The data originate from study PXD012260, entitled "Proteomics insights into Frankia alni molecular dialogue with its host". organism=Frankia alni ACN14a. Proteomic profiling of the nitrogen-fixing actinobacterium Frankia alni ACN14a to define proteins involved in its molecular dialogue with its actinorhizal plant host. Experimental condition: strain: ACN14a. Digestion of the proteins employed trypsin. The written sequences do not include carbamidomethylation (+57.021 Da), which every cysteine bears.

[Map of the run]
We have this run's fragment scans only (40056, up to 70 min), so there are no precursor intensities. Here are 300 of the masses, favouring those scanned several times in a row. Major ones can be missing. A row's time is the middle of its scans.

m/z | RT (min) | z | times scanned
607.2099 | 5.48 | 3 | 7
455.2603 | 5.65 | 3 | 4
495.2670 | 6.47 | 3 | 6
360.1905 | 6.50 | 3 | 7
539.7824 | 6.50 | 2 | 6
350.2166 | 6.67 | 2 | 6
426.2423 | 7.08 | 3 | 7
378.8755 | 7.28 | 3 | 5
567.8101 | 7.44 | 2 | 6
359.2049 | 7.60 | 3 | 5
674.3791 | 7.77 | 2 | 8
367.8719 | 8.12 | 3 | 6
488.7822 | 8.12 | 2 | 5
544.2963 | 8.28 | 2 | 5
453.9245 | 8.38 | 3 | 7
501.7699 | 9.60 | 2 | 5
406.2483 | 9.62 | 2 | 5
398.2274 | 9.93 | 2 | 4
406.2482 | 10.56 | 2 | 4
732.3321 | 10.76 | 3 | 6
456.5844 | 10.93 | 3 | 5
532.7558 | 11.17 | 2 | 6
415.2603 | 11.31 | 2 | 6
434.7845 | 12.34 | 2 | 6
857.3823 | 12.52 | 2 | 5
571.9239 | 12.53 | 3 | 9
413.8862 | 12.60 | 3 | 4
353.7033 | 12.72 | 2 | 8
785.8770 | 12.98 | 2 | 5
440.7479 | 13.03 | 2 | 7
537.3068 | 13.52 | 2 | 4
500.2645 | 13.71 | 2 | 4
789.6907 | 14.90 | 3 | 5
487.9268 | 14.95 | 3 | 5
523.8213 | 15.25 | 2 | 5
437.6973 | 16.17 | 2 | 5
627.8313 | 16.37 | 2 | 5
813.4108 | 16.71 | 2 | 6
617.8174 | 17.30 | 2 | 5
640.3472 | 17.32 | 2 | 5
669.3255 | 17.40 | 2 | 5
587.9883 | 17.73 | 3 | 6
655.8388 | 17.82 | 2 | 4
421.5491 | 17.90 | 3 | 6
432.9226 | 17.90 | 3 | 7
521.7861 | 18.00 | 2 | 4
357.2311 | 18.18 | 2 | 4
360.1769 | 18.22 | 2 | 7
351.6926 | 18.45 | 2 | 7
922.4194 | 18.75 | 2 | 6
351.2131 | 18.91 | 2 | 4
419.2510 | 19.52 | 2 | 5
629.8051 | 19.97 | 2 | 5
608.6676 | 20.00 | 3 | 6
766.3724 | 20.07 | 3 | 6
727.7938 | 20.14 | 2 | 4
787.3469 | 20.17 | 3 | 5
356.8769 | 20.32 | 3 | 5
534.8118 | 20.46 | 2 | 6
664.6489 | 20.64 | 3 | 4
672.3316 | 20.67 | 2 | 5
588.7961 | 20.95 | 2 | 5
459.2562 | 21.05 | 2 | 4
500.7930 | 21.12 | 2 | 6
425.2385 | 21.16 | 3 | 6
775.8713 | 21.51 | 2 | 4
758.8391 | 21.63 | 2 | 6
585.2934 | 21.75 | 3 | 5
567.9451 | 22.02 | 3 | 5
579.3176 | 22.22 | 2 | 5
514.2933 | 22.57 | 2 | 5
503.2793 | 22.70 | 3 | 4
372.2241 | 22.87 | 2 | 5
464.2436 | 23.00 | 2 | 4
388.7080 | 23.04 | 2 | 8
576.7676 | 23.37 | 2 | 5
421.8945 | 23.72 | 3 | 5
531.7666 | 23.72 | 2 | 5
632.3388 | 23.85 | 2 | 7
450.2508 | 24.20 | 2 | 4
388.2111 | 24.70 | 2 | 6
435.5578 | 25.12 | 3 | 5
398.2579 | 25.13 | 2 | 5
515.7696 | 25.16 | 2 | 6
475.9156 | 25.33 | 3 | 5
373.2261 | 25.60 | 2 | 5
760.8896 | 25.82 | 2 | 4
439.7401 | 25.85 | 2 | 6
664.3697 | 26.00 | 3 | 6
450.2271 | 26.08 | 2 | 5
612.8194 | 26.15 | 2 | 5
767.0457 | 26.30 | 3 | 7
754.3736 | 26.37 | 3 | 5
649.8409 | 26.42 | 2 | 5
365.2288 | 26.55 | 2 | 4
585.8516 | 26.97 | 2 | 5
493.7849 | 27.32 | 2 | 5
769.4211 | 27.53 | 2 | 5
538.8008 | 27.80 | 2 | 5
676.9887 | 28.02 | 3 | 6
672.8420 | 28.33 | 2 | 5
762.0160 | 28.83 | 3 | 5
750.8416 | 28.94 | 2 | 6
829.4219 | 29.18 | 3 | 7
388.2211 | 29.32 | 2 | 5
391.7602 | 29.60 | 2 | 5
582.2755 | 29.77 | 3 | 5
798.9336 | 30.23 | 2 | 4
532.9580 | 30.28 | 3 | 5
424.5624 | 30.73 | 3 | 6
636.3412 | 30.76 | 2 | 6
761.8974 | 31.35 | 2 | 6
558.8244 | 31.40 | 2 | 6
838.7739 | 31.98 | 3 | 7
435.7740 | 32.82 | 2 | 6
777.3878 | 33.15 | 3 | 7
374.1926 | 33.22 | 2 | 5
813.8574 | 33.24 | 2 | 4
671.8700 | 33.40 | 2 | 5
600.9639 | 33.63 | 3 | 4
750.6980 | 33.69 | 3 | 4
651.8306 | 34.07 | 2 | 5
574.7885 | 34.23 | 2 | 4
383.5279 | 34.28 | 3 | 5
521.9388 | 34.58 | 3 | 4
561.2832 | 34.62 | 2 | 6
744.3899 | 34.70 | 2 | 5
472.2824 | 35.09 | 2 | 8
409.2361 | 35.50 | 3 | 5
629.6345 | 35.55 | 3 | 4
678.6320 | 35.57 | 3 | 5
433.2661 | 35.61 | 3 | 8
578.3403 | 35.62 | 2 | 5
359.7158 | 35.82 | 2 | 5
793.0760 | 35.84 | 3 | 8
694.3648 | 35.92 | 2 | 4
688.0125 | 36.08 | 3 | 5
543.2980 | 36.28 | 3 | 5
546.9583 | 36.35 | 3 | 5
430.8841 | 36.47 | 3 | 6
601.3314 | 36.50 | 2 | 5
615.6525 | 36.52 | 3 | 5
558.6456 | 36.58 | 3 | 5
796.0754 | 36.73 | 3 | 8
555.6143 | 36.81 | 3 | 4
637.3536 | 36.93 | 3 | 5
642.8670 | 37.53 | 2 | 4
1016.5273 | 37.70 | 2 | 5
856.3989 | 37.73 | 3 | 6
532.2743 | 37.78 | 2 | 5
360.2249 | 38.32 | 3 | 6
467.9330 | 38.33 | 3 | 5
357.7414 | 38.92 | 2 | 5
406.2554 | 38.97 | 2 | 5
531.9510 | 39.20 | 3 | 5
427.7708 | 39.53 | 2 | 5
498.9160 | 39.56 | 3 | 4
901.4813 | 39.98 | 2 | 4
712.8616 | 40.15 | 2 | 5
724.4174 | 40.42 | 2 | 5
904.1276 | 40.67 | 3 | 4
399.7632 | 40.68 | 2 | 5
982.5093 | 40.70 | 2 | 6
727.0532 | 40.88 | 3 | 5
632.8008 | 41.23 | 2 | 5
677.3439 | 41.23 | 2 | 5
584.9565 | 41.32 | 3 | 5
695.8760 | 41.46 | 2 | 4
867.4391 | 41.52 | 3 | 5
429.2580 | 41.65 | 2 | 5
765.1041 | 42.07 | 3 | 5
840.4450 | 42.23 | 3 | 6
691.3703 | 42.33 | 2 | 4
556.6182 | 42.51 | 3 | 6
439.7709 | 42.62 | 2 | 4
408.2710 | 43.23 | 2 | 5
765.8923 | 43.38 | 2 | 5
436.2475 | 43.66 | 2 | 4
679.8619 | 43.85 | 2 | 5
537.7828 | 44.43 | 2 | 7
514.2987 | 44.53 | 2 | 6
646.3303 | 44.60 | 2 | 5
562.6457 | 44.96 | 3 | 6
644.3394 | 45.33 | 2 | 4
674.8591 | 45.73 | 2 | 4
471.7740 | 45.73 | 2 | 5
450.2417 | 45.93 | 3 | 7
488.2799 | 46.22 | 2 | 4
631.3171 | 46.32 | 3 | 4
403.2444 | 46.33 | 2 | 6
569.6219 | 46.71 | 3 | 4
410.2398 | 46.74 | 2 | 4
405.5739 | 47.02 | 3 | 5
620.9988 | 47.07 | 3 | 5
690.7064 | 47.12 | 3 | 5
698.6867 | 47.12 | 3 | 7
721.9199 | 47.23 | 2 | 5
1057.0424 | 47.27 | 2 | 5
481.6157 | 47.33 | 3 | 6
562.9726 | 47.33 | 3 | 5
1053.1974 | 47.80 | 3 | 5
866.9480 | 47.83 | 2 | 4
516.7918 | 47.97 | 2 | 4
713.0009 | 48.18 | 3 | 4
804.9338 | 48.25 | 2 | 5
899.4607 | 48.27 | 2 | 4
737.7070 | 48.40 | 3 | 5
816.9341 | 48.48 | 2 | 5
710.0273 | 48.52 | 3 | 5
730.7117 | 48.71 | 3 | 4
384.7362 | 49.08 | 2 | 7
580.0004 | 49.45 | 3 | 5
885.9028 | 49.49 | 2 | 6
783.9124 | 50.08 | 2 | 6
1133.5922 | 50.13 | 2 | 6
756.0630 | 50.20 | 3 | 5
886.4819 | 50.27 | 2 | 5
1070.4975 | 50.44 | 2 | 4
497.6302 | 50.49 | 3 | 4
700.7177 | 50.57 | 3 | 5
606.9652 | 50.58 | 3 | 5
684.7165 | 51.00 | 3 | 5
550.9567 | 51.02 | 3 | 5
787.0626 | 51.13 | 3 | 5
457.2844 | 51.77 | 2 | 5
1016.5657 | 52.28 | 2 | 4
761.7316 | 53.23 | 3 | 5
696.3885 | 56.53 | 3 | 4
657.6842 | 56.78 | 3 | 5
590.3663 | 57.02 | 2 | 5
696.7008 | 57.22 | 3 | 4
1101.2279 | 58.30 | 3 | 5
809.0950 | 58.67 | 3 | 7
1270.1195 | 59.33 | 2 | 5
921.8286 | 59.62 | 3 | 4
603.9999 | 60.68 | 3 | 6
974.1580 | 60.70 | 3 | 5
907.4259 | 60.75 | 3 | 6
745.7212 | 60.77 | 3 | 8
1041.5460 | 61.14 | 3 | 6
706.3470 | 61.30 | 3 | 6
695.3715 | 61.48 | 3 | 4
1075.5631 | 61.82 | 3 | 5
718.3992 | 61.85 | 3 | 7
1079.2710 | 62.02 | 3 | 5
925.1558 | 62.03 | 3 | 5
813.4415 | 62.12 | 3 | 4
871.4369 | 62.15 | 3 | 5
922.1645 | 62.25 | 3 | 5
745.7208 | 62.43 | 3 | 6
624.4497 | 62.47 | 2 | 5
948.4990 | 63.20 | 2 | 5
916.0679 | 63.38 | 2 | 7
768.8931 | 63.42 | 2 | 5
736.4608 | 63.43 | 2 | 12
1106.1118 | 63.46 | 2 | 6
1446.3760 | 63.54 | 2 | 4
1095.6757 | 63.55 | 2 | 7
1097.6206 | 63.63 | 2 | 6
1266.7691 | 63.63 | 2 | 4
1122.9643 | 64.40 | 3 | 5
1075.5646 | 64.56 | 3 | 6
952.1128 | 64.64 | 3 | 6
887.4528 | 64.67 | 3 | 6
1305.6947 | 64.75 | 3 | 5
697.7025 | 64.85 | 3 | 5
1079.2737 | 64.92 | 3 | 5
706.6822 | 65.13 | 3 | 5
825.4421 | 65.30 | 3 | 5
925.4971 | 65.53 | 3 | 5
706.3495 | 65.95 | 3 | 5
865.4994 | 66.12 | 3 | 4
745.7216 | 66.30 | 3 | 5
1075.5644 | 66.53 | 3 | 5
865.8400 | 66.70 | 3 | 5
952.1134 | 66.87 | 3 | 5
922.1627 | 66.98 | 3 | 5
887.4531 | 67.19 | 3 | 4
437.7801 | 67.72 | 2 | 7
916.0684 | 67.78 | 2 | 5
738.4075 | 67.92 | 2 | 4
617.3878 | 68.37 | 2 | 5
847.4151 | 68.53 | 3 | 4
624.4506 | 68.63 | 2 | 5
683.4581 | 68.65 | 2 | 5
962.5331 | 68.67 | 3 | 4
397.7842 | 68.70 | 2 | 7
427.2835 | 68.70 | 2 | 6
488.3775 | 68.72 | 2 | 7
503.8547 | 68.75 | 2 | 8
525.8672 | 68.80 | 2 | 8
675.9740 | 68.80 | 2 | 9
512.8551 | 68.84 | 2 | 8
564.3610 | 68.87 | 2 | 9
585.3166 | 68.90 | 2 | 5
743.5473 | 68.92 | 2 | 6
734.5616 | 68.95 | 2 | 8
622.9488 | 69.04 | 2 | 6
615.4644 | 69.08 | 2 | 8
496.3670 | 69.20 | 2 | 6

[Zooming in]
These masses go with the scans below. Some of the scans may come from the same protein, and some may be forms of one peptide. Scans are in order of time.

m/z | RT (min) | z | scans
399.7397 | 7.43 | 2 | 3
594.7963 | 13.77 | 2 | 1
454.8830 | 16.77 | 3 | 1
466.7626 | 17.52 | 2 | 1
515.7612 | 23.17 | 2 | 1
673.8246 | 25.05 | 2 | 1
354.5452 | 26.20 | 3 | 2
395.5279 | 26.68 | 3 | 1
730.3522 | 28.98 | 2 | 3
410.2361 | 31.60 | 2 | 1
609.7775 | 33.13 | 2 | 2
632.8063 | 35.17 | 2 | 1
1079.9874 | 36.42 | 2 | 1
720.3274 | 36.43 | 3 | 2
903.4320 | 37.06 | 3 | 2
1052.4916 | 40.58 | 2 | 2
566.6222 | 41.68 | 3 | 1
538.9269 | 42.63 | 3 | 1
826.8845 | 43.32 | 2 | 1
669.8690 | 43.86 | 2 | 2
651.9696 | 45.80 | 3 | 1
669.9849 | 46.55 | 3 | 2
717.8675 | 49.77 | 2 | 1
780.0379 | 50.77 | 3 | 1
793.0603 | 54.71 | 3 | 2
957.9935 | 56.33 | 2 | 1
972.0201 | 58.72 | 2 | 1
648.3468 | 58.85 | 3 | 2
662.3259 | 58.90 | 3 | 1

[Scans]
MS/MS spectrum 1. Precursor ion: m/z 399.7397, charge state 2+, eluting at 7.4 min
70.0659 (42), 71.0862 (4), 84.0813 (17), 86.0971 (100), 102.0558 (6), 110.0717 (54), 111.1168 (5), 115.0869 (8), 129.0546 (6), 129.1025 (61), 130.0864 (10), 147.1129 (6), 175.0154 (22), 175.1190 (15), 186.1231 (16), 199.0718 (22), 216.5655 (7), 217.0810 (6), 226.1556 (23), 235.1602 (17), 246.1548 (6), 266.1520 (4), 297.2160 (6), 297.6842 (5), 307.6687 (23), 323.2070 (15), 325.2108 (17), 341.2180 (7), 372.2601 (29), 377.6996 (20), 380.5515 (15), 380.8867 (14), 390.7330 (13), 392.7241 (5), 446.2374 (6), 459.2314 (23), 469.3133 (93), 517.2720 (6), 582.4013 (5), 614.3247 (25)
Peptide: ESLPPKK
Match probability: 90%
Assignments:
ion	m/z
imm. L/I	86.0971
y4	469.3133
y1-H2O	129.1025
imm. P	70.0659
y3	372.2601
internal-PK	226.1556
b2-H2O	199.0718
imm. K-NH3	84.0813
y4++	235.1602
internal-PPK	323.2070
p-H2O++	390.7330
y1-NH3	130.0864
y1	147.1129
b2	217.0810
a1	102.0558
y5	582.4013

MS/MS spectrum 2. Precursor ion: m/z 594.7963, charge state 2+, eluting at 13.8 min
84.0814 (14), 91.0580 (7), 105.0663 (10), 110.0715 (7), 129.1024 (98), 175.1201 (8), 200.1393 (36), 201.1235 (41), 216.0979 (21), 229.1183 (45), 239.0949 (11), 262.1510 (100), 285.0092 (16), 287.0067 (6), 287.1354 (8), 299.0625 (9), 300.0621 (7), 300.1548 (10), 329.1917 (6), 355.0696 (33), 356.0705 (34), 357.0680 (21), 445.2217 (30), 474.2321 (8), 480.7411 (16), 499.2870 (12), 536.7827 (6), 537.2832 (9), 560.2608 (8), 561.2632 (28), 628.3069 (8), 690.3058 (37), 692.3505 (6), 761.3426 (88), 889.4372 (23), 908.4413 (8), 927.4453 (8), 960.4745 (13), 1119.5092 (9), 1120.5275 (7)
Peptide: DLAKAESPDSR
Match probability: 99%
Assignments:
ion	m/z
y2	262.1510
y7	761.3426
b2	229.1183
a2	201.1235
y6	690.3058
internal-AK	200.1393
y8++	445.2217
y5	561.2632
y8	889.4372
y9++	480.7411
imm. K-NH3	84.0814
y9	960.4745
b5	499.2870
b3	300.1548
y10++	537.2832
b9	927.4453
y1	175.1201
y4	474.2321

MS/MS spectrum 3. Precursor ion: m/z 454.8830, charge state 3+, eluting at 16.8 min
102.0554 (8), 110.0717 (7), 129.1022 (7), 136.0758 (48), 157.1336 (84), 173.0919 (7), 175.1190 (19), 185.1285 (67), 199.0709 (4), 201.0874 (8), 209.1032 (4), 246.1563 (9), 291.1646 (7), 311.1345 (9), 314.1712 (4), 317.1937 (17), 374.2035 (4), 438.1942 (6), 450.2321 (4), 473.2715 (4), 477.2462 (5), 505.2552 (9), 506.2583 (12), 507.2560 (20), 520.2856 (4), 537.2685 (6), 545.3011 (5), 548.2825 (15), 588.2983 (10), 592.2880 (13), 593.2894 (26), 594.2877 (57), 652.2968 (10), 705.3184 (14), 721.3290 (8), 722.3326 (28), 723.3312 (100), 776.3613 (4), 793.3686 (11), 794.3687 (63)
Peptide: KAYGGAYDVM(ox)GSK
Match probability: 90%
Assignments:
ion	m/z
imm. Y	136.0758
b6	548.2825
y6	652.2968
y6-CH4SO	588.2983
y3	291.1646
y1-H2O	129.1022
y4	438.1942
y5	537.2685
b5	477.2462
y5-CH4SO	473.2715
a6	520.2856
y4-CH4SO	374.2035

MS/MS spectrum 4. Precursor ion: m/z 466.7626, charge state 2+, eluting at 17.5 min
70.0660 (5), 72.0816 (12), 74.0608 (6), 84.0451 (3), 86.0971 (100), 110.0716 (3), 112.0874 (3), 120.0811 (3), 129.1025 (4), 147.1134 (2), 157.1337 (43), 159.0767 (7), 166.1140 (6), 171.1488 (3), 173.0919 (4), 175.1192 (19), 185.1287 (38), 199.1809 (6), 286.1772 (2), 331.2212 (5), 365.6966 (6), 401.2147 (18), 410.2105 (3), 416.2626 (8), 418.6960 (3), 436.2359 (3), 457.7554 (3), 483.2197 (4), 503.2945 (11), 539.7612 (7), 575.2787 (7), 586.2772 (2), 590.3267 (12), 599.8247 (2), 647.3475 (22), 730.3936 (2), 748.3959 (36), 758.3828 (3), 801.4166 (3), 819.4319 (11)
Peptide: IATGSSGALR
Match probability: 99%
Assignments:
ion	m/z
imm. L/I	86.0971
a2	157.1337
b2	185.1287
y8	748.3959
y7	647.3475
y1	175.1192
y9-H2O++	401.2147
y6	590.3267
y9	819.4319
y5	503.2945
y4	416.2626
internal-TG	159.0767
y8-H2O++	365.6966
imm. T	74.0608
internal-AT	173.0919
p-H2O++	457.7554
y9-H2O	801.4166
imm. R-NH3	112.0874
b3	286.1772

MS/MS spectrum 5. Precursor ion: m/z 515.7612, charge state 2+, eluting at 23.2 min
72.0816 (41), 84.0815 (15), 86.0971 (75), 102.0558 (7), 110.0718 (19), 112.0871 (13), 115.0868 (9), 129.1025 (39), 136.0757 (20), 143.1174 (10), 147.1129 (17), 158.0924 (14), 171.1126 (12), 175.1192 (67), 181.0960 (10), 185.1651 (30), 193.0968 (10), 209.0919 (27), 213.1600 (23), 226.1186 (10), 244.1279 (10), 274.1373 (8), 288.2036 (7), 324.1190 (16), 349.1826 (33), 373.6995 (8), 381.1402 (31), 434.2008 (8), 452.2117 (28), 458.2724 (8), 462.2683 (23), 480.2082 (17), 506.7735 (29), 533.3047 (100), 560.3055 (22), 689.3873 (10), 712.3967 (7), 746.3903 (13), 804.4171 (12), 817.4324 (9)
Peptide: EPDGVAISSR
Match probability: 99%
Assignments:
ion	m/z
y5	533.3047
imm. L/I	86.0971
y1	175.1192
imm. V	72.0816
y3	349.1826
b4-H2O	381.1402
b2-H2O	209.0919
y4	462.2683
b5-H2O	480.2082
b3-H2O	324.1190
y1-NH3	158.0924
imm. R-NH3	112.0871
internal-VA	171.1126
y8	804.4171
y7	689.3873
internal-VA-CO	143.1174
a1	102.0558

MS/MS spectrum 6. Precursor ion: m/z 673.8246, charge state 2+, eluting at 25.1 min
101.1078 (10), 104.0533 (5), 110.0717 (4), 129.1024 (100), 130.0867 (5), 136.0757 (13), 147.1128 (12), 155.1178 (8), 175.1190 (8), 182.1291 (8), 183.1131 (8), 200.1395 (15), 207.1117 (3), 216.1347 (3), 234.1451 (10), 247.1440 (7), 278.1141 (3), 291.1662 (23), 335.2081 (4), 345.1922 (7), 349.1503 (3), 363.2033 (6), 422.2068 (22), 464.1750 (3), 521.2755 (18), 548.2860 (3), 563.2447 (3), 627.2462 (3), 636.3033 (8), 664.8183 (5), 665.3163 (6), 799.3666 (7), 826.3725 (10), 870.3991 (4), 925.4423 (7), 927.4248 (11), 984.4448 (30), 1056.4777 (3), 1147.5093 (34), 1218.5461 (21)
Against scan 3, this peptide measures about 15.99 Da lighter. The peaks in common include scan 3's b6 and y3. Shifted by that mass: that scan's y4 to 422.2068, y5 to 521.2755, y6 to 636.3033.
Peptide: KAYGGAYDVMGSK
Match probability: 99%
Assignments:
ion	m/z
y1-H2O	129.1024
y11	1147.5093
y10	984.4448
y3	291.1662
y4	422.2068
y12	1218.5461
y5	521.2755
b2	200.1395
imm. Y	136.0757
y1	147.1128
y9	927.4248
y2	234.1451
b8	826.3725
a1	101.1078
b2-NH3	183.1131
y6	636.3033
b2-H2O	182.1291
y7	799.3666
b9	925.4423
b3-H2O	345.1922
p-NH3++	665.3163
b3	363.2033
y1-NH3	130.0867
p-H2O++	664.8183
imm. M	104.0533
y8	870.3991
a3	335.2081
internal-AYGG	349.1503
b10	1056.4777
y2-H2O	216.1347
b6	548.2860
internal-YGG	278.1141

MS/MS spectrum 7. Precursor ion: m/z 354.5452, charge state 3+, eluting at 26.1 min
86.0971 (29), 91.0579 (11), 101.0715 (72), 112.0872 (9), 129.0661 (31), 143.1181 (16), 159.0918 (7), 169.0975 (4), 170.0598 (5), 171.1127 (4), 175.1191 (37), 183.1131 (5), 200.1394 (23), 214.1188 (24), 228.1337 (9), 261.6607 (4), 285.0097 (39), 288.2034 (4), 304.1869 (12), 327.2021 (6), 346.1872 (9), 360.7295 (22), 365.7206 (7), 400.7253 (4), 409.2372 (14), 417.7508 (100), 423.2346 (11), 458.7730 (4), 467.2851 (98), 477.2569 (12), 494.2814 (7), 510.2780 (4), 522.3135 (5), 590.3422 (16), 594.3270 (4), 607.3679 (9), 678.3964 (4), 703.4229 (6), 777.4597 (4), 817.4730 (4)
Peptide: GAVNIIYRR
Match probability: 99%
Assignments:
ion	m/z
y6++	417.7508
y7++	467.2851
a2	101.0715
y1	175.1191
b2	129.0661
imm. L/I	86.0971
internal-VN	214.1188
a3	200.1394
y5++	360.7295
internal-AV-CO	143.1181
y4-NH3	590.3422
y6-NH3++	409.2372
y4++	304.1869
y3-NH3	477.2569
y4	607.3679
b3	228.1337
imm. R-NH3	112.0872
y3	494.2814
y5-NH3	703.4229
internal-VNI	327.2021
y6-NH3	817.4730
y7-NH3++	458.7730
internal-AV	171.1127

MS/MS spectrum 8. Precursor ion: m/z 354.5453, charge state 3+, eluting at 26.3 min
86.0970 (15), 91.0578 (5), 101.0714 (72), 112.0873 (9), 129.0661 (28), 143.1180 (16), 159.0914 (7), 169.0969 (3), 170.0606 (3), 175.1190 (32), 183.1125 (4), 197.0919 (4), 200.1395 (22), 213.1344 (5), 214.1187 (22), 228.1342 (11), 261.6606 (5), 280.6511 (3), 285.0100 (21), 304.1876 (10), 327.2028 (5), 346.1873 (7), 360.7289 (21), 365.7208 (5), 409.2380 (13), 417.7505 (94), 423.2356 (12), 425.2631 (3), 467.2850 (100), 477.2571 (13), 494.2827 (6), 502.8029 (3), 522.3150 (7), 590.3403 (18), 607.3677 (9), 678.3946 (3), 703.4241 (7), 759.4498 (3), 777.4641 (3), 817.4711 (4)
Same precursor as scan 7 and at about the same time. Recurring here: scan 7's b3, y1, y3, y4, y4++, y5++, y6++ and y7++.
Peptide: GAVNIIYRR
Match probability: 99%
Assignments:
ion	m/z
y7++	467.2850
y6++	417.7505
a2	101.0714
y1	175.1190
b2	129.0661
a3	200.1395
internal-VN	214.1187
y5++	360.7289
y4-NH3	590.3403
imm. L/I	86.0970
y6-NH3++	409.2380
y3-NH3	477.2571
b3	228.1342
y4++	304.1876
y4	607.3677
imm. R-NH3	112.0873
y5-NH3	703.4241
y3	494.2827
internal-VNI	327.2028
y6-NH3	817.4711
y8++	502.8029

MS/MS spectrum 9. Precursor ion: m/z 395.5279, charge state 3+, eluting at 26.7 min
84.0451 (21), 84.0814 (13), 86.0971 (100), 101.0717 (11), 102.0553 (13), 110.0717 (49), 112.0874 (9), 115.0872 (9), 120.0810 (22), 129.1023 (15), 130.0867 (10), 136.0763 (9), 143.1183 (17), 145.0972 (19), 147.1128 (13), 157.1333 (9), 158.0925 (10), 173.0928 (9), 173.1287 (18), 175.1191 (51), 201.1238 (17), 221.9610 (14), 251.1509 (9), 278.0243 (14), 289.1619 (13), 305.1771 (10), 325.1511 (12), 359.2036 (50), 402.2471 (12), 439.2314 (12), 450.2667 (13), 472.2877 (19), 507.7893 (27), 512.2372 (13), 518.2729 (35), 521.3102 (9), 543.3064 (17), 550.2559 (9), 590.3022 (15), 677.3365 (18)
Peptide: M(ox)AEDLHLPSR
Match probability: 90%
Assignments:
ion	m/z
imm. L/I	86.0971
y1	175.1191
y3	359.2036
imm. H	110.0717
imm. E-H2O	84.0451
y4	472.2877
imm. E	102.0553
b5-CH4SO	512.2372
y5++	305.1771
y1-NH3	158.0925
imm. R-NH3	112.0874

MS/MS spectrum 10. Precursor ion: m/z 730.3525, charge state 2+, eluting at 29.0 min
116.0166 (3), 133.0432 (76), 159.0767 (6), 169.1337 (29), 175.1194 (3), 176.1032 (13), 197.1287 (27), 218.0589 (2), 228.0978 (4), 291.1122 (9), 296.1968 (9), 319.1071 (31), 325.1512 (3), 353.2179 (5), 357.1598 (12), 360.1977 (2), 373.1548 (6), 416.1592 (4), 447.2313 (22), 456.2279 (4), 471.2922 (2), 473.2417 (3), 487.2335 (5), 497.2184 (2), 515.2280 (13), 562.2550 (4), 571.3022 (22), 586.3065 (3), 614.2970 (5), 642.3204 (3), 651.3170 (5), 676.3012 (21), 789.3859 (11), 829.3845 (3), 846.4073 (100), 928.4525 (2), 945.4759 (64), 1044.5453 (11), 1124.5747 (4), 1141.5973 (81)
Peptide: TGCPVVGINDSGGAR
Match probability: 99%
Assignments:
ion	m/z
y9	846.4073
y12	1141.5973
imm. C(cam)	133.0432
y10	945.4759
b3	319.1071
internal-PV-CO	169.1337
internal-PV	197.1287
y5	447.2313
y12++	571.3022
y7	676.3012
b5	515.2280
internal-CPV	357.1598
y8	789.3859
y11	1044.5453
internal-PVV	296.1968
a3	291.1122
b2	159.0767
a5	487.2335
b6	614.2970
y13++	651.3170
internal-PVVG	353.2179
y12-NH3	1124.5747
b4	416.1592
y6	562.2550
internal-CPVV	456.2279
y9-NH3	829.3845
y1	175.1194
y10++	473.2417
a6	586.3065
b5-H2O	497.2184
internal-GC	218.0589
y10-NH3	928.4525
y4	360.1977

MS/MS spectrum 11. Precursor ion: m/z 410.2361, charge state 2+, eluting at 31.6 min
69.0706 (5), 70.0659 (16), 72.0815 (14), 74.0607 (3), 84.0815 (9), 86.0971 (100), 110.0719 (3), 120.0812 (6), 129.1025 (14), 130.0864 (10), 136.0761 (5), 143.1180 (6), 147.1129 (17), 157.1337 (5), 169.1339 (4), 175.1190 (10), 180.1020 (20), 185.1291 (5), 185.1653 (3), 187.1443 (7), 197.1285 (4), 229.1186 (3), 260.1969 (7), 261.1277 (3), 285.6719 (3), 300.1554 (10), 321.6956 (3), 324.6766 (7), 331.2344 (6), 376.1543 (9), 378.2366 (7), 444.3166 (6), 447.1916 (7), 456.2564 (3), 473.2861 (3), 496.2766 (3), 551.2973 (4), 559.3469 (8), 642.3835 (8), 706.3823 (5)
Peptide: IM(ox)DLALK
Match probability: 99%
Assignments:
ion	m/z
imm. L/I	86.0971
y1	147.1129
y1-H2O	129.1025
y1-NH3	130.0864
internal-DLA	300.1554
b3	376.1543
imm. K-NH3	84.0815
y5	559.3469
y6-CH4SO	642.3835
p-CH4SO++	378.2366
y2	260.1969
internal-M(ox)DLA	447.1916
y4	444.3166
y3	331.2344
internal-LA-CO	157.1337
y6	706.3823
internal-LA	185.1291
b2-CH4SO	197.1285
internal-DL	229.1186
b5-CH4SO	496.2766
b2	261.1277

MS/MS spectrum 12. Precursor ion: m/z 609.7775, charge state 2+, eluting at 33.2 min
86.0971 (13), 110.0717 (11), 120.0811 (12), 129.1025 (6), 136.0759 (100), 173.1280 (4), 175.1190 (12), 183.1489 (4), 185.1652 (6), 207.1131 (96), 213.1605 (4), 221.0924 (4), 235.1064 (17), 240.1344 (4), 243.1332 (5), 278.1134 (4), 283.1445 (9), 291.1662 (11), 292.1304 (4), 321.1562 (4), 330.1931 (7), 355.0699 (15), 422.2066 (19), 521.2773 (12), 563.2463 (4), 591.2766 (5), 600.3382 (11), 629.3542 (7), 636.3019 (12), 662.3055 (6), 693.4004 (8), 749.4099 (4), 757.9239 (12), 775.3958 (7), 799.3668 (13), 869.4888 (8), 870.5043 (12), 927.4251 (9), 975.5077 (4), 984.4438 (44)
Relative to scan 6, this peptide measures about 128.09 Da lighter. The peaks in common include scan 6's y3, y4, y5, y6, y7, y9 and y10. Shifted by that mass: that scan's b3 to 235.1064 (b2 here).
Peptide: AYGGAYDVMGSK
Match probability: 99%
Assignments:
ion	m/z
imm. Y	136.0759
a2	207.1131
y10	984.4438
y4	422.2066
b2	235.1064
y7	799.3668
y5	521.2773
y6	636.3019
y3	291.1662
y9	927.4251
y1-H2O	129.1025
internal-YGG	278.1134
b3	292.1304
internal-YG	221.0924

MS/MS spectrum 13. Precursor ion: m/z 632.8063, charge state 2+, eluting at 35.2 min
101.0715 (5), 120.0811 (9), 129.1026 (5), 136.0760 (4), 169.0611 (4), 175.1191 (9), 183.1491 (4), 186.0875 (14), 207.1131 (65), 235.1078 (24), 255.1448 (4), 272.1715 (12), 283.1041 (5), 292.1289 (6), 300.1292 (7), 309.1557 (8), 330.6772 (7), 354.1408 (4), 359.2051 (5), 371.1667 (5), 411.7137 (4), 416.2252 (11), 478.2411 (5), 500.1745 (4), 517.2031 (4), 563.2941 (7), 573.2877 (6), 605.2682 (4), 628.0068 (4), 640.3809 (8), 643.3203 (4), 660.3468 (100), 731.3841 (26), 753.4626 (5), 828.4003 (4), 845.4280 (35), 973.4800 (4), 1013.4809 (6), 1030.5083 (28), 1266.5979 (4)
Peptide: SFGQNAPFGSPR
Match probability: 99%
Assignments:
ion	m/z
y6	660.3468
a2	207.1131
y8	845.4280
y10	1030.5083
y7	731.3841
b2	235.1078
internal-GQ	186.0875
y2	272.1715
y4	416.2252
imm. F	120.0811
y1	175.1191
y6++	330.6772
y5	563.2941
internal-GQN	300.1292
y10-NH3	1013.4809
b3	292.1289
y9-H2O++	478.2411
internal-GQNA	371.1667
imm. Q	101.0715
y3	359.2051
y6-NH3	643.3203
b5-NH3	517.2031
y2-NH3	255.1448
y9	973.4800
y8-NH3	828.4003
b6	605.2682

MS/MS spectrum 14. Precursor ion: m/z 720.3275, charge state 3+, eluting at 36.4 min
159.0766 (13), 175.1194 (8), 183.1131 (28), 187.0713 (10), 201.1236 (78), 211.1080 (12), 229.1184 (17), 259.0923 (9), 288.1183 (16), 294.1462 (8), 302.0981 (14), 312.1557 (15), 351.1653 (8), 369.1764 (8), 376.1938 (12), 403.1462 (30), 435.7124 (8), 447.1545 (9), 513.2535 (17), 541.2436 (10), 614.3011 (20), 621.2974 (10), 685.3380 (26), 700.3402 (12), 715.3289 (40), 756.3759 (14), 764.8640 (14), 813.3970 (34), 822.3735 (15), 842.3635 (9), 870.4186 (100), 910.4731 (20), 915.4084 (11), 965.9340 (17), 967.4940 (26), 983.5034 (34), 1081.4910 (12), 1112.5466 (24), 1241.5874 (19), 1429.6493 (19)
Peptide: EVTGEDVGMEELGGAATHNSR
Match probability: 99%
Assignments:
ion	m/z
y9	870.4186
a2	201.1236
y14++	715.3289
y10	983.5034
y8	813.3970
internal-TGED	403.1462
y6	685.3380
y11	1112.5466
y5	614.3011
y14	1429.6493
y12	1241.5874
y19++	965.9340
b2	229.1184
y4	513.2535
internal-TGE	288.1183
y16++	822.3735
b3-H2O	312.1557
internal-GED	302.0981
y15++	764.8640
y7	756.3759
internal-TG	159.0766
y3	376.1938
b2-H2O	211.1080
y18++	915.4084
internal-GE	187.0713
y12++	621.2974
internal-EE	259.0923
internal-GMEE	447.1545
y1	175.1194
b4-H2O	369.1764
y9++	435.7124

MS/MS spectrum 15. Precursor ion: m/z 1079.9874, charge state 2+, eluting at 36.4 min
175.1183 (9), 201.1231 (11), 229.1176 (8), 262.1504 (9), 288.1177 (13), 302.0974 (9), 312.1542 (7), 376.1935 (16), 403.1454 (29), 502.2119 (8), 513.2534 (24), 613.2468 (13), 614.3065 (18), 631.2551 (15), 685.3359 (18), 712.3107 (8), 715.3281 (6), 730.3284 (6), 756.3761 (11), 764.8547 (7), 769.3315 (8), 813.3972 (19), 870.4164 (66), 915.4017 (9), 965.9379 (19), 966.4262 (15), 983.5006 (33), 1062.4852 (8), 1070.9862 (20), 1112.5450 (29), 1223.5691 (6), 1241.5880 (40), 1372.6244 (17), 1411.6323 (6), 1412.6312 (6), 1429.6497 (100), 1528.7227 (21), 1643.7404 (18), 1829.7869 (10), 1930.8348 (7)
The same neutral mass as scan 14, in a different charge state and at about the same time. Shared peaks include that scan's y10, y11, y12, y14, y14++, y15++, y18++ and y19++.
Peptide: EVTGEDVGMEELGGAATHNSR
Match probability: 99%
Assignments:
ion	m/z
y14	1429.6497
y9	870.4164
y12	1241.5880
y10	983.5006
y11	1112.5450
internal-TGED	403.1454
y4	513.2534
y15	1528.7227
p-H2O++	1070.9862
y8	813.3972
y19++	965.9379
y6	685.3359
y5	614.3065
y16	1643.7404
y13	1372.6244
y3	376.1935
b6	631.2551
internal-TGE	288.1177
b6-H2O	613.2468
y7	756.3761
a2	201.1231
y18	1829.7869
y18++	915.4017
y1	175.1183
internal-GED	302.0974
y2	262.1504
b2	229.1176
b8-H2O	769.3315
b7-H2O	712.3107
y15++	764.8547
b3-H2O	312.1542
y19	1930.8348
b7	730.3284
y14-NH3	1412.6312
y14-H2O	1411.6323
y12-H2O	1223.5691
y14++	715.3281

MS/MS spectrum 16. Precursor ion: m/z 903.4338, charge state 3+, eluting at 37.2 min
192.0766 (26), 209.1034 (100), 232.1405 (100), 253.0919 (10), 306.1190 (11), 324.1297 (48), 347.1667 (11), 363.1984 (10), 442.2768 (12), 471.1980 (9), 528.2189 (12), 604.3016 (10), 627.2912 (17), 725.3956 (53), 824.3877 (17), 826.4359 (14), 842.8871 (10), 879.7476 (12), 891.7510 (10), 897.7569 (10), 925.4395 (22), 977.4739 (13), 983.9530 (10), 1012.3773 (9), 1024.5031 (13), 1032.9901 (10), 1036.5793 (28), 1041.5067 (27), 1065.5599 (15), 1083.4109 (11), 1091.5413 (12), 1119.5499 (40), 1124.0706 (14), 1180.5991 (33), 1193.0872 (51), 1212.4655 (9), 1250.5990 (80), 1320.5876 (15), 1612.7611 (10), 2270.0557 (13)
Peptide: AHDFGVQANRPYGDGVVTGYGTVDGR
Match probability: 99%
Assignments:
ion	m/z
b2	209.1034
y2	232.1405
y24++	1250.5990
y23++	1193.0872
b3	324.1297
y22++	1119.5499
y12	1180.5991
y20++	1041.5067
y9	925.4395
b6	627.2912
y8	824.3877
y19++	977.4739
y10	1024.5031
y25+++	879.7476
b5	528.2189
y3	347.1667
b3-H2O	306.1190
internal-HD	253.0919
b16++	842.8871
y6	604.3016
y16	1612.7611
y20-NH3++	1032.9901
p-NH3+++	897.7569
b4	471.1980

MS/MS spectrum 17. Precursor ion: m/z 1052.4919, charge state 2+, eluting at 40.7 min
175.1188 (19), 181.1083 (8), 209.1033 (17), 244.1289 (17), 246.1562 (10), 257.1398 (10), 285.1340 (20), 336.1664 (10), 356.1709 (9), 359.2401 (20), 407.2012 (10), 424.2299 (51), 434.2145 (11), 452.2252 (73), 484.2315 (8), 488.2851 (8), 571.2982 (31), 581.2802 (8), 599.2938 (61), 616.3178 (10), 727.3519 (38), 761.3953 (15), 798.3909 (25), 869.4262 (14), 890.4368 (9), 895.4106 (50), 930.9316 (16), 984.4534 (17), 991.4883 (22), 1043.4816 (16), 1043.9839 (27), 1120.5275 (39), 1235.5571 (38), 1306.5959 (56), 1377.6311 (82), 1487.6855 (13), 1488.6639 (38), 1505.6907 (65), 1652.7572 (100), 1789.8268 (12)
Peptide: SGVAHFQAADETECLELAR
Match probability: 99%
Assignments:
ion	m/z
y14	1652.7572
y12	1377.6311
b5	452.2252
y13	1505.6907
b6	599.2938
y11	1306.5959
a5	424.2299
y15++	895.4106
y9	1120.5275
y13-NH3	1488.6639
y10	1235.5571
b7	727.3519
a6	571.2982
p-NH3++	1043.9839
b8	798.3909
y8	991.4883
y3	359.2401
internal-HF	285.1340
y1	175.1188
internal-AH	209.1033
b3	244.1289
b10	984.4534
y16++	930.9316
p-H2O++	1043.4816
y6	761.3953
b9	869.4262
y13-H2O	1487.6855
y15	1789.8268
b5-H2O	434.2145
y2	246.1562
internal-HF-CO	257.1398
y7	890.4368
internal-AHF	356.1709
y4	488.2851
internal-AH-CO	181.1083
internal-AHFQ	484.2315
b6-H2O	581.2802

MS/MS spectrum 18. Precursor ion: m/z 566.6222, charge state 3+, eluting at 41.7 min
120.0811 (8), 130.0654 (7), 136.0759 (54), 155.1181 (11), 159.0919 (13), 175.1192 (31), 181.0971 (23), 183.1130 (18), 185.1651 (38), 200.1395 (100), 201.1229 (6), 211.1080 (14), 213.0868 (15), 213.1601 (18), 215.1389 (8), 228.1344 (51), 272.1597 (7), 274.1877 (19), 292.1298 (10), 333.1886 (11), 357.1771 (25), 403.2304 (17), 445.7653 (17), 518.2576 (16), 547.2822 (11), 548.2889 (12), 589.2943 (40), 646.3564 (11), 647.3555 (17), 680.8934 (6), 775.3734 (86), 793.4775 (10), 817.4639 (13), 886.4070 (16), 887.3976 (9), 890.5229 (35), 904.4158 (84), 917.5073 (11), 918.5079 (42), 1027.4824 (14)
Peptide: YQPDMTAPPTLLGHR with an M+1 precursor
Match probability: 75%
Assignments:
ion	m/z
imm. Y	136.0759
y8	890.5229
y1	175.1192
y8++	445.7653
y7	793.4775
b2	292.1298

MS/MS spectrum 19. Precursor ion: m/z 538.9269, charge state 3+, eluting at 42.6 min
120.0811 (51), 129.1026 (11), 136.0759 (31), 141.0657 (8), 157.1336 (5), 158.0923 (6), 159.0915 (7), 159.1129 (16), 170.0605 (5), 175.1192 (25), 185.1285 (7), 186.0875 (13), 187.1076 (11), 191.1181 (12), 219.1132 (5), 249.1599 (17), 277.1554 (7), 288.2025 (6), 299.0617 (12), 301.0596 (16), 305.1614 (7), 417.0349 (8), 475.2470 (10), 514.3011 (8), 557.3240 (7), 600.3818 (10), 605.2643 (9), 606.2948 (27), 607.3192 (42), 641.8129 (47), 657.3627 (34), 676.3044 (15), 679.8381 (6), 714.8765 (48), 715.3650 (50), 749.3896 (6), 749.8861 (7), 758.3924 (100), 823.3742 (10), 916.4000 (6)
Peptide: GGAFAFDRADPTSFR
Match probability: 90%
Assignments:
ion	m/z
imm. F	120.0811
y11++	641.8129
y5	607.3192
y10++	606.2948
y1	175.1192
b3	186.0875
y8++	475.2470
y2-NH3	305.1614
a3	158.0923

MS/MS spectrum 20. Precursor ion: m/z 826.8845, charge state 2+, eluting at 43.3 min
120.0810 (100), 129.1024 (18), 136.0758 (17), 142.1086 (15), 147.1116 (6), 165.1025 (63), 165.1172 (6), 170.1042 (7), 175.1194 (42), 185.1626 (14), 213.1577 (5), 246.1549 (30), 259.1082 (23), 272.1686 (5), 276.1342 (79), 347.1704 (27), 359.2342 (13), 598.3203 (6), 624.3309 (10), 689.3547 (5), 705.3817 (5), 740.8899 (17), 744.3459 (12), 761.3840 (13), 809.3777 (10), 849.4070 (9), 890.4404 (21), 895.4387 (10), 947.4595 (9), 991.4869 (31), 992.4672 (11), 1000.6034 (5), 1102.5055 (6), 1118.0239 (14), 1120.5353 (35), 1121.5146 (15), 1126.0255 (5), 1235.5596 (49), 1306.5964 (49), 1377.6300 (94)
Compared with scan 17, this peptide measures about 451.21 Da lighter. Shared peaks include that scan's y2, y3, y7, y8, y9, y10, y11 and y12. Moved by the same mass: scan 17's b7 to 276.1342 (b2 here), b8 to 347.1704 (b3 here).
Peptide: FQAADETECLELAR
Match probability: 99%
Assignments:
ion	m/z
imm. F	120.0810
y12	1377.6300
b2	276.1342
y10	1235.5596
y11	1306.5964
y1	175.1194
y9	1120.5353
y8	991.4869
y2	246.1549
b3	347.1704
b2-NH3	259.1082
y7	890.4404
y3	359.2342
y13-H2O++	744.3459
y9-H2O	1102.5055

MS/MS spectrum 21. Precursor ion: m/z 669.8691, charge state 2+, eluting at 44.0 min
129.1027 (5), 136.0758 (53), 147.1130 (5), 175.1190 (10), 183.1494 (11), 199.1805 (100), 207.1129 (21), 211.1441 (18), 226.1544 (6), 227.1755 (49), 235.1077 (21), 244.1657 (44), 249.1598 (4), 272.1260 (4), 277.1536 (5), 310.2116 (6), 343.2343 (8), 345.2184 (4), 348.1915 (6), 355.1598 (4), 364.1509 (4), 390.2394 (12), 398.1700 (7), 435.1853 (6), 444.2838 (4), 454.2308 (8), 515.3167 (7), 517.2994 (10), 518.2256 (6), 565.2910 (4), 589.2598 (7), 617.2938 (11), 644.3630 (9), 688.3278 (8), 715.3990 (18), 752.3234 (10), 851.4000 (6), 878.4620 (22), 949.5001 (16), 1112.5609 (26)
Peptide: LIYAYAEATVPK
Match probability: 99%
Assignments:
ion	m/z
a2	199.1805
imm. Y	136.0758
b2	227.1755
y2	244.1657
y10	1112.5609
y8	878.4620
internal-YA	235.1077
internal-YA-CO	207.1129
y7	715.3990
y9	949.5001
b3	390.2394
y6	644.3630
y3	343.2343
internal-YAY	398.1700
y5	515.3167
y2-H2O	226.1544
internal-IYA	348.1915
internal-AYAE	435.1853
y1	147.1130
y1-H2O	129.1027
internal-IY	277.1536
internal-IY-CO	249.1598
internal-AEA	272.1260
y4	444.2838
internal-YAE	364.1509

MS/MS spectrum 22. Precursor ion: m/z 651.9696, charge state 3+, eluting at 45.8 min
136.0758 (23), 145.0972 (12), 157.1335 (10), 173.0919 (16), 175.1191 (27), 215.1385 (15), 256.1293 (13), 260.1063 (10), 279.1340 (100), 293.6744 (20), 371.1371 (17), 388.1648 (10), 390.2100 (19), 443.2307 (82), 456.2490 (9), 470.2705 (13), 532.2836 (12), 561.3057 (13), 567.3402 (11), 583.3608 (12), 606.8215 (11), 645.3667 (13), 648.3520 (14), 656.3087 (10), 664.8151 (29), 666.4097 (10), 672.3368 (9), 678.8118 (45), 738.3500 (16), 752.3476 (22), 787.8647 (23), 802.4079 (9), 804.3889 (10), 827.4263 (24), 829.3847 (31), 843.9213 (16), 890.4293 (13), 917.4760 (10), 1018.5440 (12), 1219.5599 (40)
Peptide: RAELIEDYNDHFATPY
Match probability: 99%
Assignments:
ion	m/z
y2	279.1340
b11++	678.8118
b10	1219.5599
b14-H2O++	829.3847
b7	827.4263
b13++	787.8647
imm. Y	136.0758
b12++	752.3476
internal-AT	173.0919
b4	470.2705
internal-AT-CO	145.0972
b5	583.3608

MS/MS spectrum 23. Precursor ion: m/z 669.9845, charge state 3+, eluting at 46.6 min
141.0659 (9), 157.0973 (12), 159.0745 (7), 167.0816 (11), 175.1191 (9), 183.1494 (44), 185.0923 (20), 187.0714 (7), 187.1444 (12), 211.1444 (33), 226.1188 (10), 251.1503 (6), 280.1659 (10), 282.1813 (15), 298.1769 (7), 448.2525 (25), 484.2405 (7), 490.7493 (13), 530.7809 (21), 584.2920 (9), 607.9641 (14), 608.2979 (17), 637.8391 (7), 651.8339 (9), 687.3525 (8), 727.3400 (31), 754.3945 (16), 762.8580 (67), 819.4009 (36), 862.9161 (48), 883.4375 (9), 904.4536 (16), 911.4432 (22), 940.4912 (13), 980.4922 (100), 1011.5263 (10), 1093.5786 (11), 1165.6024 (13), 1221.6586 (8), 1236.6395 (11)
Peptide: ADPSLADYDRPPFDVSSR
Match probability: 99%
Assignments:
ion	m/z
y13++	762.8580
y15++	862.9161
y14++	819.4009
y12++	727.3400
y4	448.2525
y16++	911.4432
y9++	530.7809
y16+++ 13C	608.2979
y8	904.4536
y16+++	607.9641
internal-PSL-H2O	280.1659
y1	175.1191
internal-PSL	298.1769
b5	484.2405
b2	187.0714
a2	159.0745

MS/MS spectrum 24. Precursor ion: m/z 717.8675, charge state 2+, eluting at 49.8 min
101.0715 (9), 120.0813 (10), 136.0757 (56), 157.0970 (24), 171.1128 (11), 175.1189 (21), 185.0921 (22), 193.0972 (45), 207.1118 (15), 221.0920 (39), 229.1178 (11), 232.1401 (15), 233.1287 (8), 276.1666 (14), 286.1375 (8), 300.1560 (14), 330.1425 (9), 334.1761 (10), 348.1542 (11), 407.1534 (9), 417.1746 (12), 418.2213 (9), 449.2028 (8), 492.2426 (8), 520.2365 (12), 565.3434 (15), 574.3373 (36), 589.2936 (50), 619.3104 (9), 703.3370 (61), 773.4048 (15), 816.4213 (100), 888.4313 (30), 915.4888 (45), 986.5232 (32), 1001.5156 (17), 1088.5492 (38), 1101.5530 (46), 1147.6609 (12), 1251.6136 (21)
Peptide: GYLDAVINPSETR
Match probability: 99%
Assignments:
ion	m/z
y7	816.4213
y6	703.3370
imm. Y	136.0757
y5	589.2936
y10	1101.5530
y8	915.4888
a2	193.0972
b2	221.0920
y9	986.5232
y1	175.1189
y2	276.1666
internal-LDA	300.1560
b5	520.2365
internal-LD	229.1178
internal-AV	171.1128
b3	334.1761
b6	619.3104
y4	492.2426
b4	449.2028
internal-DAV	286.1375
Apparently also in the isolation window: SPYSIDQNLWGR [z=2] - b2 185.0921, y2 232.1401, b3 348.1542, y3 418.2213, y6 773.4048, y7 888.4313, y8 1001.5156, y9 1088.5492, y10 1251.6136

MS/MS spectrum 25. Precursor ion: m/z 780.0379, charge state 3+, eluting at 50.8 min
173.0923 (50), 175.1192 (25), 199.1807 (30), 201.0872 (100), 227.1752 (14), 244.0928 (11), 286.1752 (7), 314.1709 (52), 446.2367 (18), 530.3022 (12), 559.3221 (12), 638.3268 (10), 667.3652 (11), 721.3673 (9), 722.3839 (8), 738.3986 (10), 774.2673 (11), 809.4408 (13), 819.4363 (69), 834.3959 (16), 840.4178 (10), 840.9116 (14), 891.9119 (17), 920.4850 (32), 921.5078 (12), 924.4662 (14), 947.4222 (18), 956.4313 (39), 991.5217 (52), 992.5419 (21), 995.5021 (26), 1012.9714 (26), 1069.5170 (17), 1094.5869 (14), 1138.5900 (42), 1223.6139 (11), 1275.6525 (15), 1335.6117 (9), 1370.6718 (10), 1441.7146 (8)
Peptide: AELIEDYNDHFATPYIAAER
Match probability: 99%
Assignments:
ion	m/z
b2	201.0872
y7	819.4363
y9	991.5217
b3	314.1709
a2	173.0923
y10	1138.5900
y16++	956.4313
y8	920.4850
internal-LI-CO	199.1807
y17++	1012.9714
y1	175.1192
y4	446.2367
y16-H2O++	947.4222
y18++	1069.5170
y15++	891.9119
b7	834.3959
y11	1275.6525
internal-LI	227.1752
y5	559.3221
y11++	638.3268
y6	722.3839
a3	286.1752

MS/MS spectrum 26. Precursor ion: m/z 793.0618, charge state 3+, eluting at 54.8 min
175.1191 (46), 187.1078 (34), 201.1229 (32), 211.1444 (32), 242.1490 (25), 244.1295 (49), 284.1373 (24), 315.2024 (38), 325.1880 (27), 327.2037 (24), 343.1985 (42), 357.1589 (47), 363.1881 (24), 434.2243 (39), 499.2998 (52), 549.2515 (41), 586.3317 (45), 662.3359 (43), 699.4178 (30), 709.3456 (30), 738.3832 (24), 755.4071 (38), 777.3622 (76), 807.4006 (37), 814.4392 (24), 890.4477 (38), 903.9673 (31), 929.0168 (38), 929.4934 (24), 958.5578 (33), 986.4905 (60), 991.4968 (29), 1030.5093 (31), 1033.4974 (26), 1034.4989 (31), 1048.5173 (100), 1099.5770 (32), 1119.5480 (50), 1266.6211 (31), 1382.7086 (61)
Peptide: SVGVVANQPMQFAGTLDIDASEK
Match probability: 99%
Assignments:
ion	m/z
y10	1048.5173
y7	777.3622
y11	1119.5480
b3	244.1295
internal-QPM	357.1589
y6	662.3359
b4	343.1985
y5	549.2515
y4	434.2243
a4	315.2024
b8	755.4071
y8	890.4477
b2	187.1078
y12	1266.6211
y10-H2O	1030.5093
y9	991.4968
b4-H2O	325.1880
b8-NH3	738.3832
internal-GVVA	327.2037
y3	363.1881

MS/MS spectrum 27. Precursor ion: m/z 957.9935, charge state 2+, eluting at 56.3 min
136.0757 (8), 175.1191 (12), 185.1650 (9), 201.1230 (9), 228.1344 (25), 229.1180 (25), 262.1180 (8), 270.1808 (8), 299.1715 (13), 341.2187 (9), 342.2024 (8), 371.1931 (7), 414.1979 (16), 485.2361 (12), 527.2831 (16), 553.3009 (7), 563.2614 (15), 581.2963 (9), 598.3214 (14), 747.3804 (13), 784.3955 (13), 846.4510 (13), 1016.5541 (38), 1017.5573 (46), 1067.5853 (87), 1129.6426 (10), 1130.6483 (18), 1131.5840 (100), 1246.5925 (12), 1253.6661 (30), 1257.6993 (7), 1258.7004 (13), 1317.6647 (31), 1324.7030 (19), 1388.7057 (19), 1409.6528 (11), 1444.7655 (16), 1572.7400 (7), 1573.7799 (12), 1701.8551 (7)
Peptide: ADINLAWPTAEIAVM(ox)GAR
Match probability: 90%
Assignments:
ion	m/z
y11	1131.5840
y11-CH4SO	1067.5853
y12	1317.6647
y12-CH4SO	1253.6661
y13	1388.7057
y13-CH4SO	1324.7030
b4	414.1979
b5	527.2831
b6	598.3214
internal-NLA	299.1715
b7	784.3955
y1	175.1191
internal-INL	341.2187
b6-NH3	581.2963

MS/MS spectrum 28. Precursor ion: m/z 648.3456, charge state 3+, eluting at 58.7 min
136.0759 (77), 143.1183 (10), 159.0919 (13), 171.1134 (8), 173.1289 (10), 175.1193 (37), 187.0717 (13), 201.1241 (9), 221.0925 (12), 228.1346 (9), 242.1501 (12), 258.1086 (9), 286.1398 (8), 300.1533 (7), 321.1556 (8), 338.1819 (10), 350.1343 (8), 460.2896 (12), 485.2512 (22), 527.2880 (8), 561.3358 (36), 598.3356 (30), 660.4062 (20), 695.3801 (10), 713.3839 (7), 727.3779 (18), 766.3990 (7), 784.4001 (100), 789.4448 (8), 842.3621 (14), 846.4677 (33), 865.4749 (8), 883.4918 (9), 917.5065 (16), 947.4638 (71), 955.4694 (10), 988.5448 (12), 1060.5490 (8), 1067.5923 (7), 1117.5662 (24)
Peptide: IQEGVVSLGLYGEIFYR
Match probability: 99%
Assignments:
ion	m/z
y6	784.4001
imm. Y	136.0759
y7	947.4638
y1	175.1193
y4	598.3356
y9	1117.5662
y3	485.2512
y5	727.3779
internal-EG	187.0717
b2	242.1501
internal-YG	221.0925
internal-LG-CO	143.1183
internal-SL-CO	173.1289
y2	338.1819
b7-H2O	695.3801
internal-QE	258.1086
internal-SL	201.1241
b9	883.4918
internal-EGV	286.1398
y8	1060.5490
b5	527.2880
internal-YGE	350.1343
b9-H2O	865.4749
y2-NH3	321.1556
internal-LG	171.1134
b7	713.3839
internal-GEI	300.1533
Apparently also in the isolation window: GPADWTDVLAAGEVTTALR [z=3] - y4 460.2896, y5 561.3358, y6 660.4062, y7 789.4448, y8 846.4677, y9 917.5065, y10 988.5448

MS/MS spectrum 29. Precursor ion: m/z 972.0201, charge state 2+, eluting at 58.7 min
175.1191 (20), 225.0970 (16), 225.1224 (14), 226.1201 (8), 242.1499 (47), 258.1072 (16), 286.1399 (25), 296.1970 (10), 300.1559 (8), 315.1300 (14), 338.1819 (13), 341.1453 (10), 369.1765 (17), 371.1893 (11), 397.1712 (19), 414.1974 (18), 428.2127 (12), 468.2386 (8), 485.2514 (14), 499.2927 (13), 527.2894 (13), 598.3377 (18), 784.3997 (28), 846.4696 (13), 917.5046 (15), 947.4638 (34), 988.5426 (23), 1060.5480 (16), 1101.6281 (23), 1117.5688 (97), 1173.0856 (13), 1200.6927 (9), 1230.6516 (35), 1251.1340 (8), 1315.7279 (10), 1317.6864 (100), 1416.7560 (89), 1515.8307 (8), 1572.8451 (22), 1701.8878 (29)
The same neutral mass as scan 28, at another charge and at about the same time. The peaks in common include scan 28's y1, y2, y3, y4, y6, y7, y8 and y9.
Peptide: IQEGVVSLGLYGEIFYR
Match probability: 99%
Assignments:
ion	m/z
y11	1317.6864
y9	1117.5688
y12	1416.7560
b2	242.1499
y10	1230.6516
y7	947.4638
y15	1701.8878
y6	784.3997
internal-EGV	286.1399
y14	1572.8451
y1	175.1191
internal-QEGV	414.1974
y4	598.3377
internal-QE	258.1072
y8	1060.5480
b2-NH3	225.1224
internal-QEG	315.1300
y3	485.2514
y2	338.1819
b4	428.2127
b3	371.1893
internal-GEI	300.1559
y13	1515.8307

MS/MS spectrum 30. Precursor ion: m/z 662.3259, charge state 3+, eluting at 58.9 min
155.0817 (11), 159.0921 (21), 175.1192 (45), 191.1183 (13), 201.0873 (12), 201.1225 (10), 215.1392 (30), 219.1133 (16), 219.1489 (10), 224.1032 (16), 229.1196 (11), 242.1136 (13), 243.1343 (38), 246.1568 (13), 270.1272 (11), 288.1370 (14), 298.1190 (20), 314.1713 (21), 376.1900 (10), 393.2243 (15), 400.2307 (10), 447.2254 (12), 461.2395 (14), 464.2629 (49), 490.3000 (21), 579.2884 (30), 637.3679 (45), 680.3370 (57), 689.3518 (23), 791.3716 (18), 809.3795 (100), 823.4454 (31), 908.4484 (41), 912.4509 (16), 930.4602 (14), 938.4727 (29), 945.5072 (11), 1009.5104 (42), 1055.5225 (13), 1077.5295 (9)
Peptide: IEAFLDPGSFVETDAFAR
Match probability: 99%
Assignments:
ion	m/z
y7	809.3795
y6	680.3370
y4	464.2629
y1	175.1192
y8	908.4484
b2	243.1343
y5	579.2884
a2	215.1392
b6	689.3518
b3	314.1713
y7-H2O	791.3716
internal-PGS-H2O	224.1032
b9-H2O	912.4509
internal-AF	219.1133
y3	393.2243
b9	930.4602
b4	461.2395
y9	1055.5225
internal-AF-CO	191.1183
y2	246.1568
internal-PGS	242.1136
internal-EA	201.0873
internal-AFLD	447.2254
internal-PG	155.0817
internal-LD	229.1196
internal-FLD	376.1900
internal-LD-CO	201.1225
b10	1077.5295
Apparently also in the isolation window: EWADWFTLTR [z=2] - y4 490.3000, y5 637.3679, y6 823.4454, y7 938.4727, y8 1009.5104

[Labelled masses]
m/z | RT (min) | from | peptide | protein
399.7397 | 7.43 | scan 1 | ESLPPKK | pcc
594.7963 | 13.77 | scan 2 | DLAKAESPDSR | pcc
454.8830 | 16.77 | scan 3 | KAYGGAYDVM(ox)GSK | pcc
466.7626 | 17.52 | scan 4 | IATGSSGALR | Tyrosinase (Monophenol monooxygenase) (Q0RT95)
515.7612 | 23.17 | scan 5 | EPDGVAISSR | panC1
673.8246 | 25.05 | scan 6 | KAYGGAYDVMGSK | pcc
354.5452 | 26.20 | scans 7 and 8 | GAVNIIYRR | pcc
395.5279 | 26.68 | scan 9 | M(ox)AEDLHLPSR | panC1
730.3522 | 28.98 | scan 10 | TGCPVVGINDSGGAR | pcc
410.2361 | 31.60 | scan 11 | IM(ox)DLALK | pcc
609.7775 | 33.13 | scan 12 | AYGGAYDVMGSK | pcc
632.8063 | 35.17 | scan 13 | SFGQNAPFGSPR | Tyrosinase (Monophenol monooxygenase) (Q0RT95)
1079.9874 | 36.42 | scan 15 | EVTGEDVGMEELGGAATHNSR | pcc
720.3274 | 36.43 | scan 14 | EVTGEDVGMEELGGAATHNSR | pcc
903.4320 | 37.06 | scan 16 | AHDFGVQANRPYGDGVVTGYGTVDGR | pcc
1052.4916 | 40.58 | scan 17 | SGVAHFQAADETECLELAR | pcc
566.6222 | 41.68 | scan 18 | YQPDMTAPPTLLGHR with an M+1 precursor (uncertain) | Tyrosinase (Monophenol monooxygenase) (Q0RT95), if the peptide is right
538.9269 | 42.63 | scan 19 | GGAFAFDRADPTSFR | Tyrosinase (Monophenol monooxygenase) (Q0RT95)
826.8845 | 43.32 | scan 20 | FQAADETECLELAR | pcc
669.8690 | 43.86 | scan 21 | LIYAYAEATVPK | pcc
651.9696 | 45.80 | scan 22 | RAELIEDYNDHFATPY | pcc
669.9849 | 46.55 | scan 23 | ADPSLADYDRPPFDVSSR | Tyrosinase (Monophenol monooxygenase) (Q0RT95)
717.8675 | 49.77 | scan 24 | GYLDAVINPSETR | pcc
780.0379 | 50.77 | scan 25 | AELIEDYNDHFATPYIAAER | pcc
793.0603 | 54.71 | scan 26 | SVGVVANQPMQFAGTLDIDASEK | pcc
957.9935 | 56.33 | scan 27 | ADINLAWPTAEIAVM(ox)GAR | pcc
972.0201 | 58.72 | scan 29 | IQEGVVSLGLYGEIFYR | pcc
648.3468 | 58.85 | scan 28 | IQEGVVSLGLYGEIFYR | pcc
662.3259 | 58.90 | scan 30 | IEAFLDPGSFVETDAFAR | pcc

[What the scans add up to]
- Scans 1, 2, 3, 6, 7, 8, 10, 11, 12, 14, 15, 16, 17, 20, 21, 22, 24, 25, 26, 27, 28, 29 and 30: 19 peptides of Propionyl-CoA carboxylase beta chain (PCCase) (Propanoyl-CoA:carbon dioxide ligase) (pcc, Q0RRE6). These scans cover residues 7-24, 27-52, 79-117, 168-207, 287-309, 351-362, 369-381, 385-456 and 471-477 of its 483 residues.
- Scans 4, 13, 19 and 23: 4 peptides of Tyrosinase (Monophenol monooxygenase) (FRAAL0531, Q0RT95). These scans cover residues 150-164, 167-176, 186-197 and 212-229 of its 336 residues. Scan 18 may belong here too.
- Scans 5 and 9: 2 peptides of Pantothenate synthetase 1 (panC1, Q0RK33). These scans cover residues 160-169 and 178-187 of its 291 residues.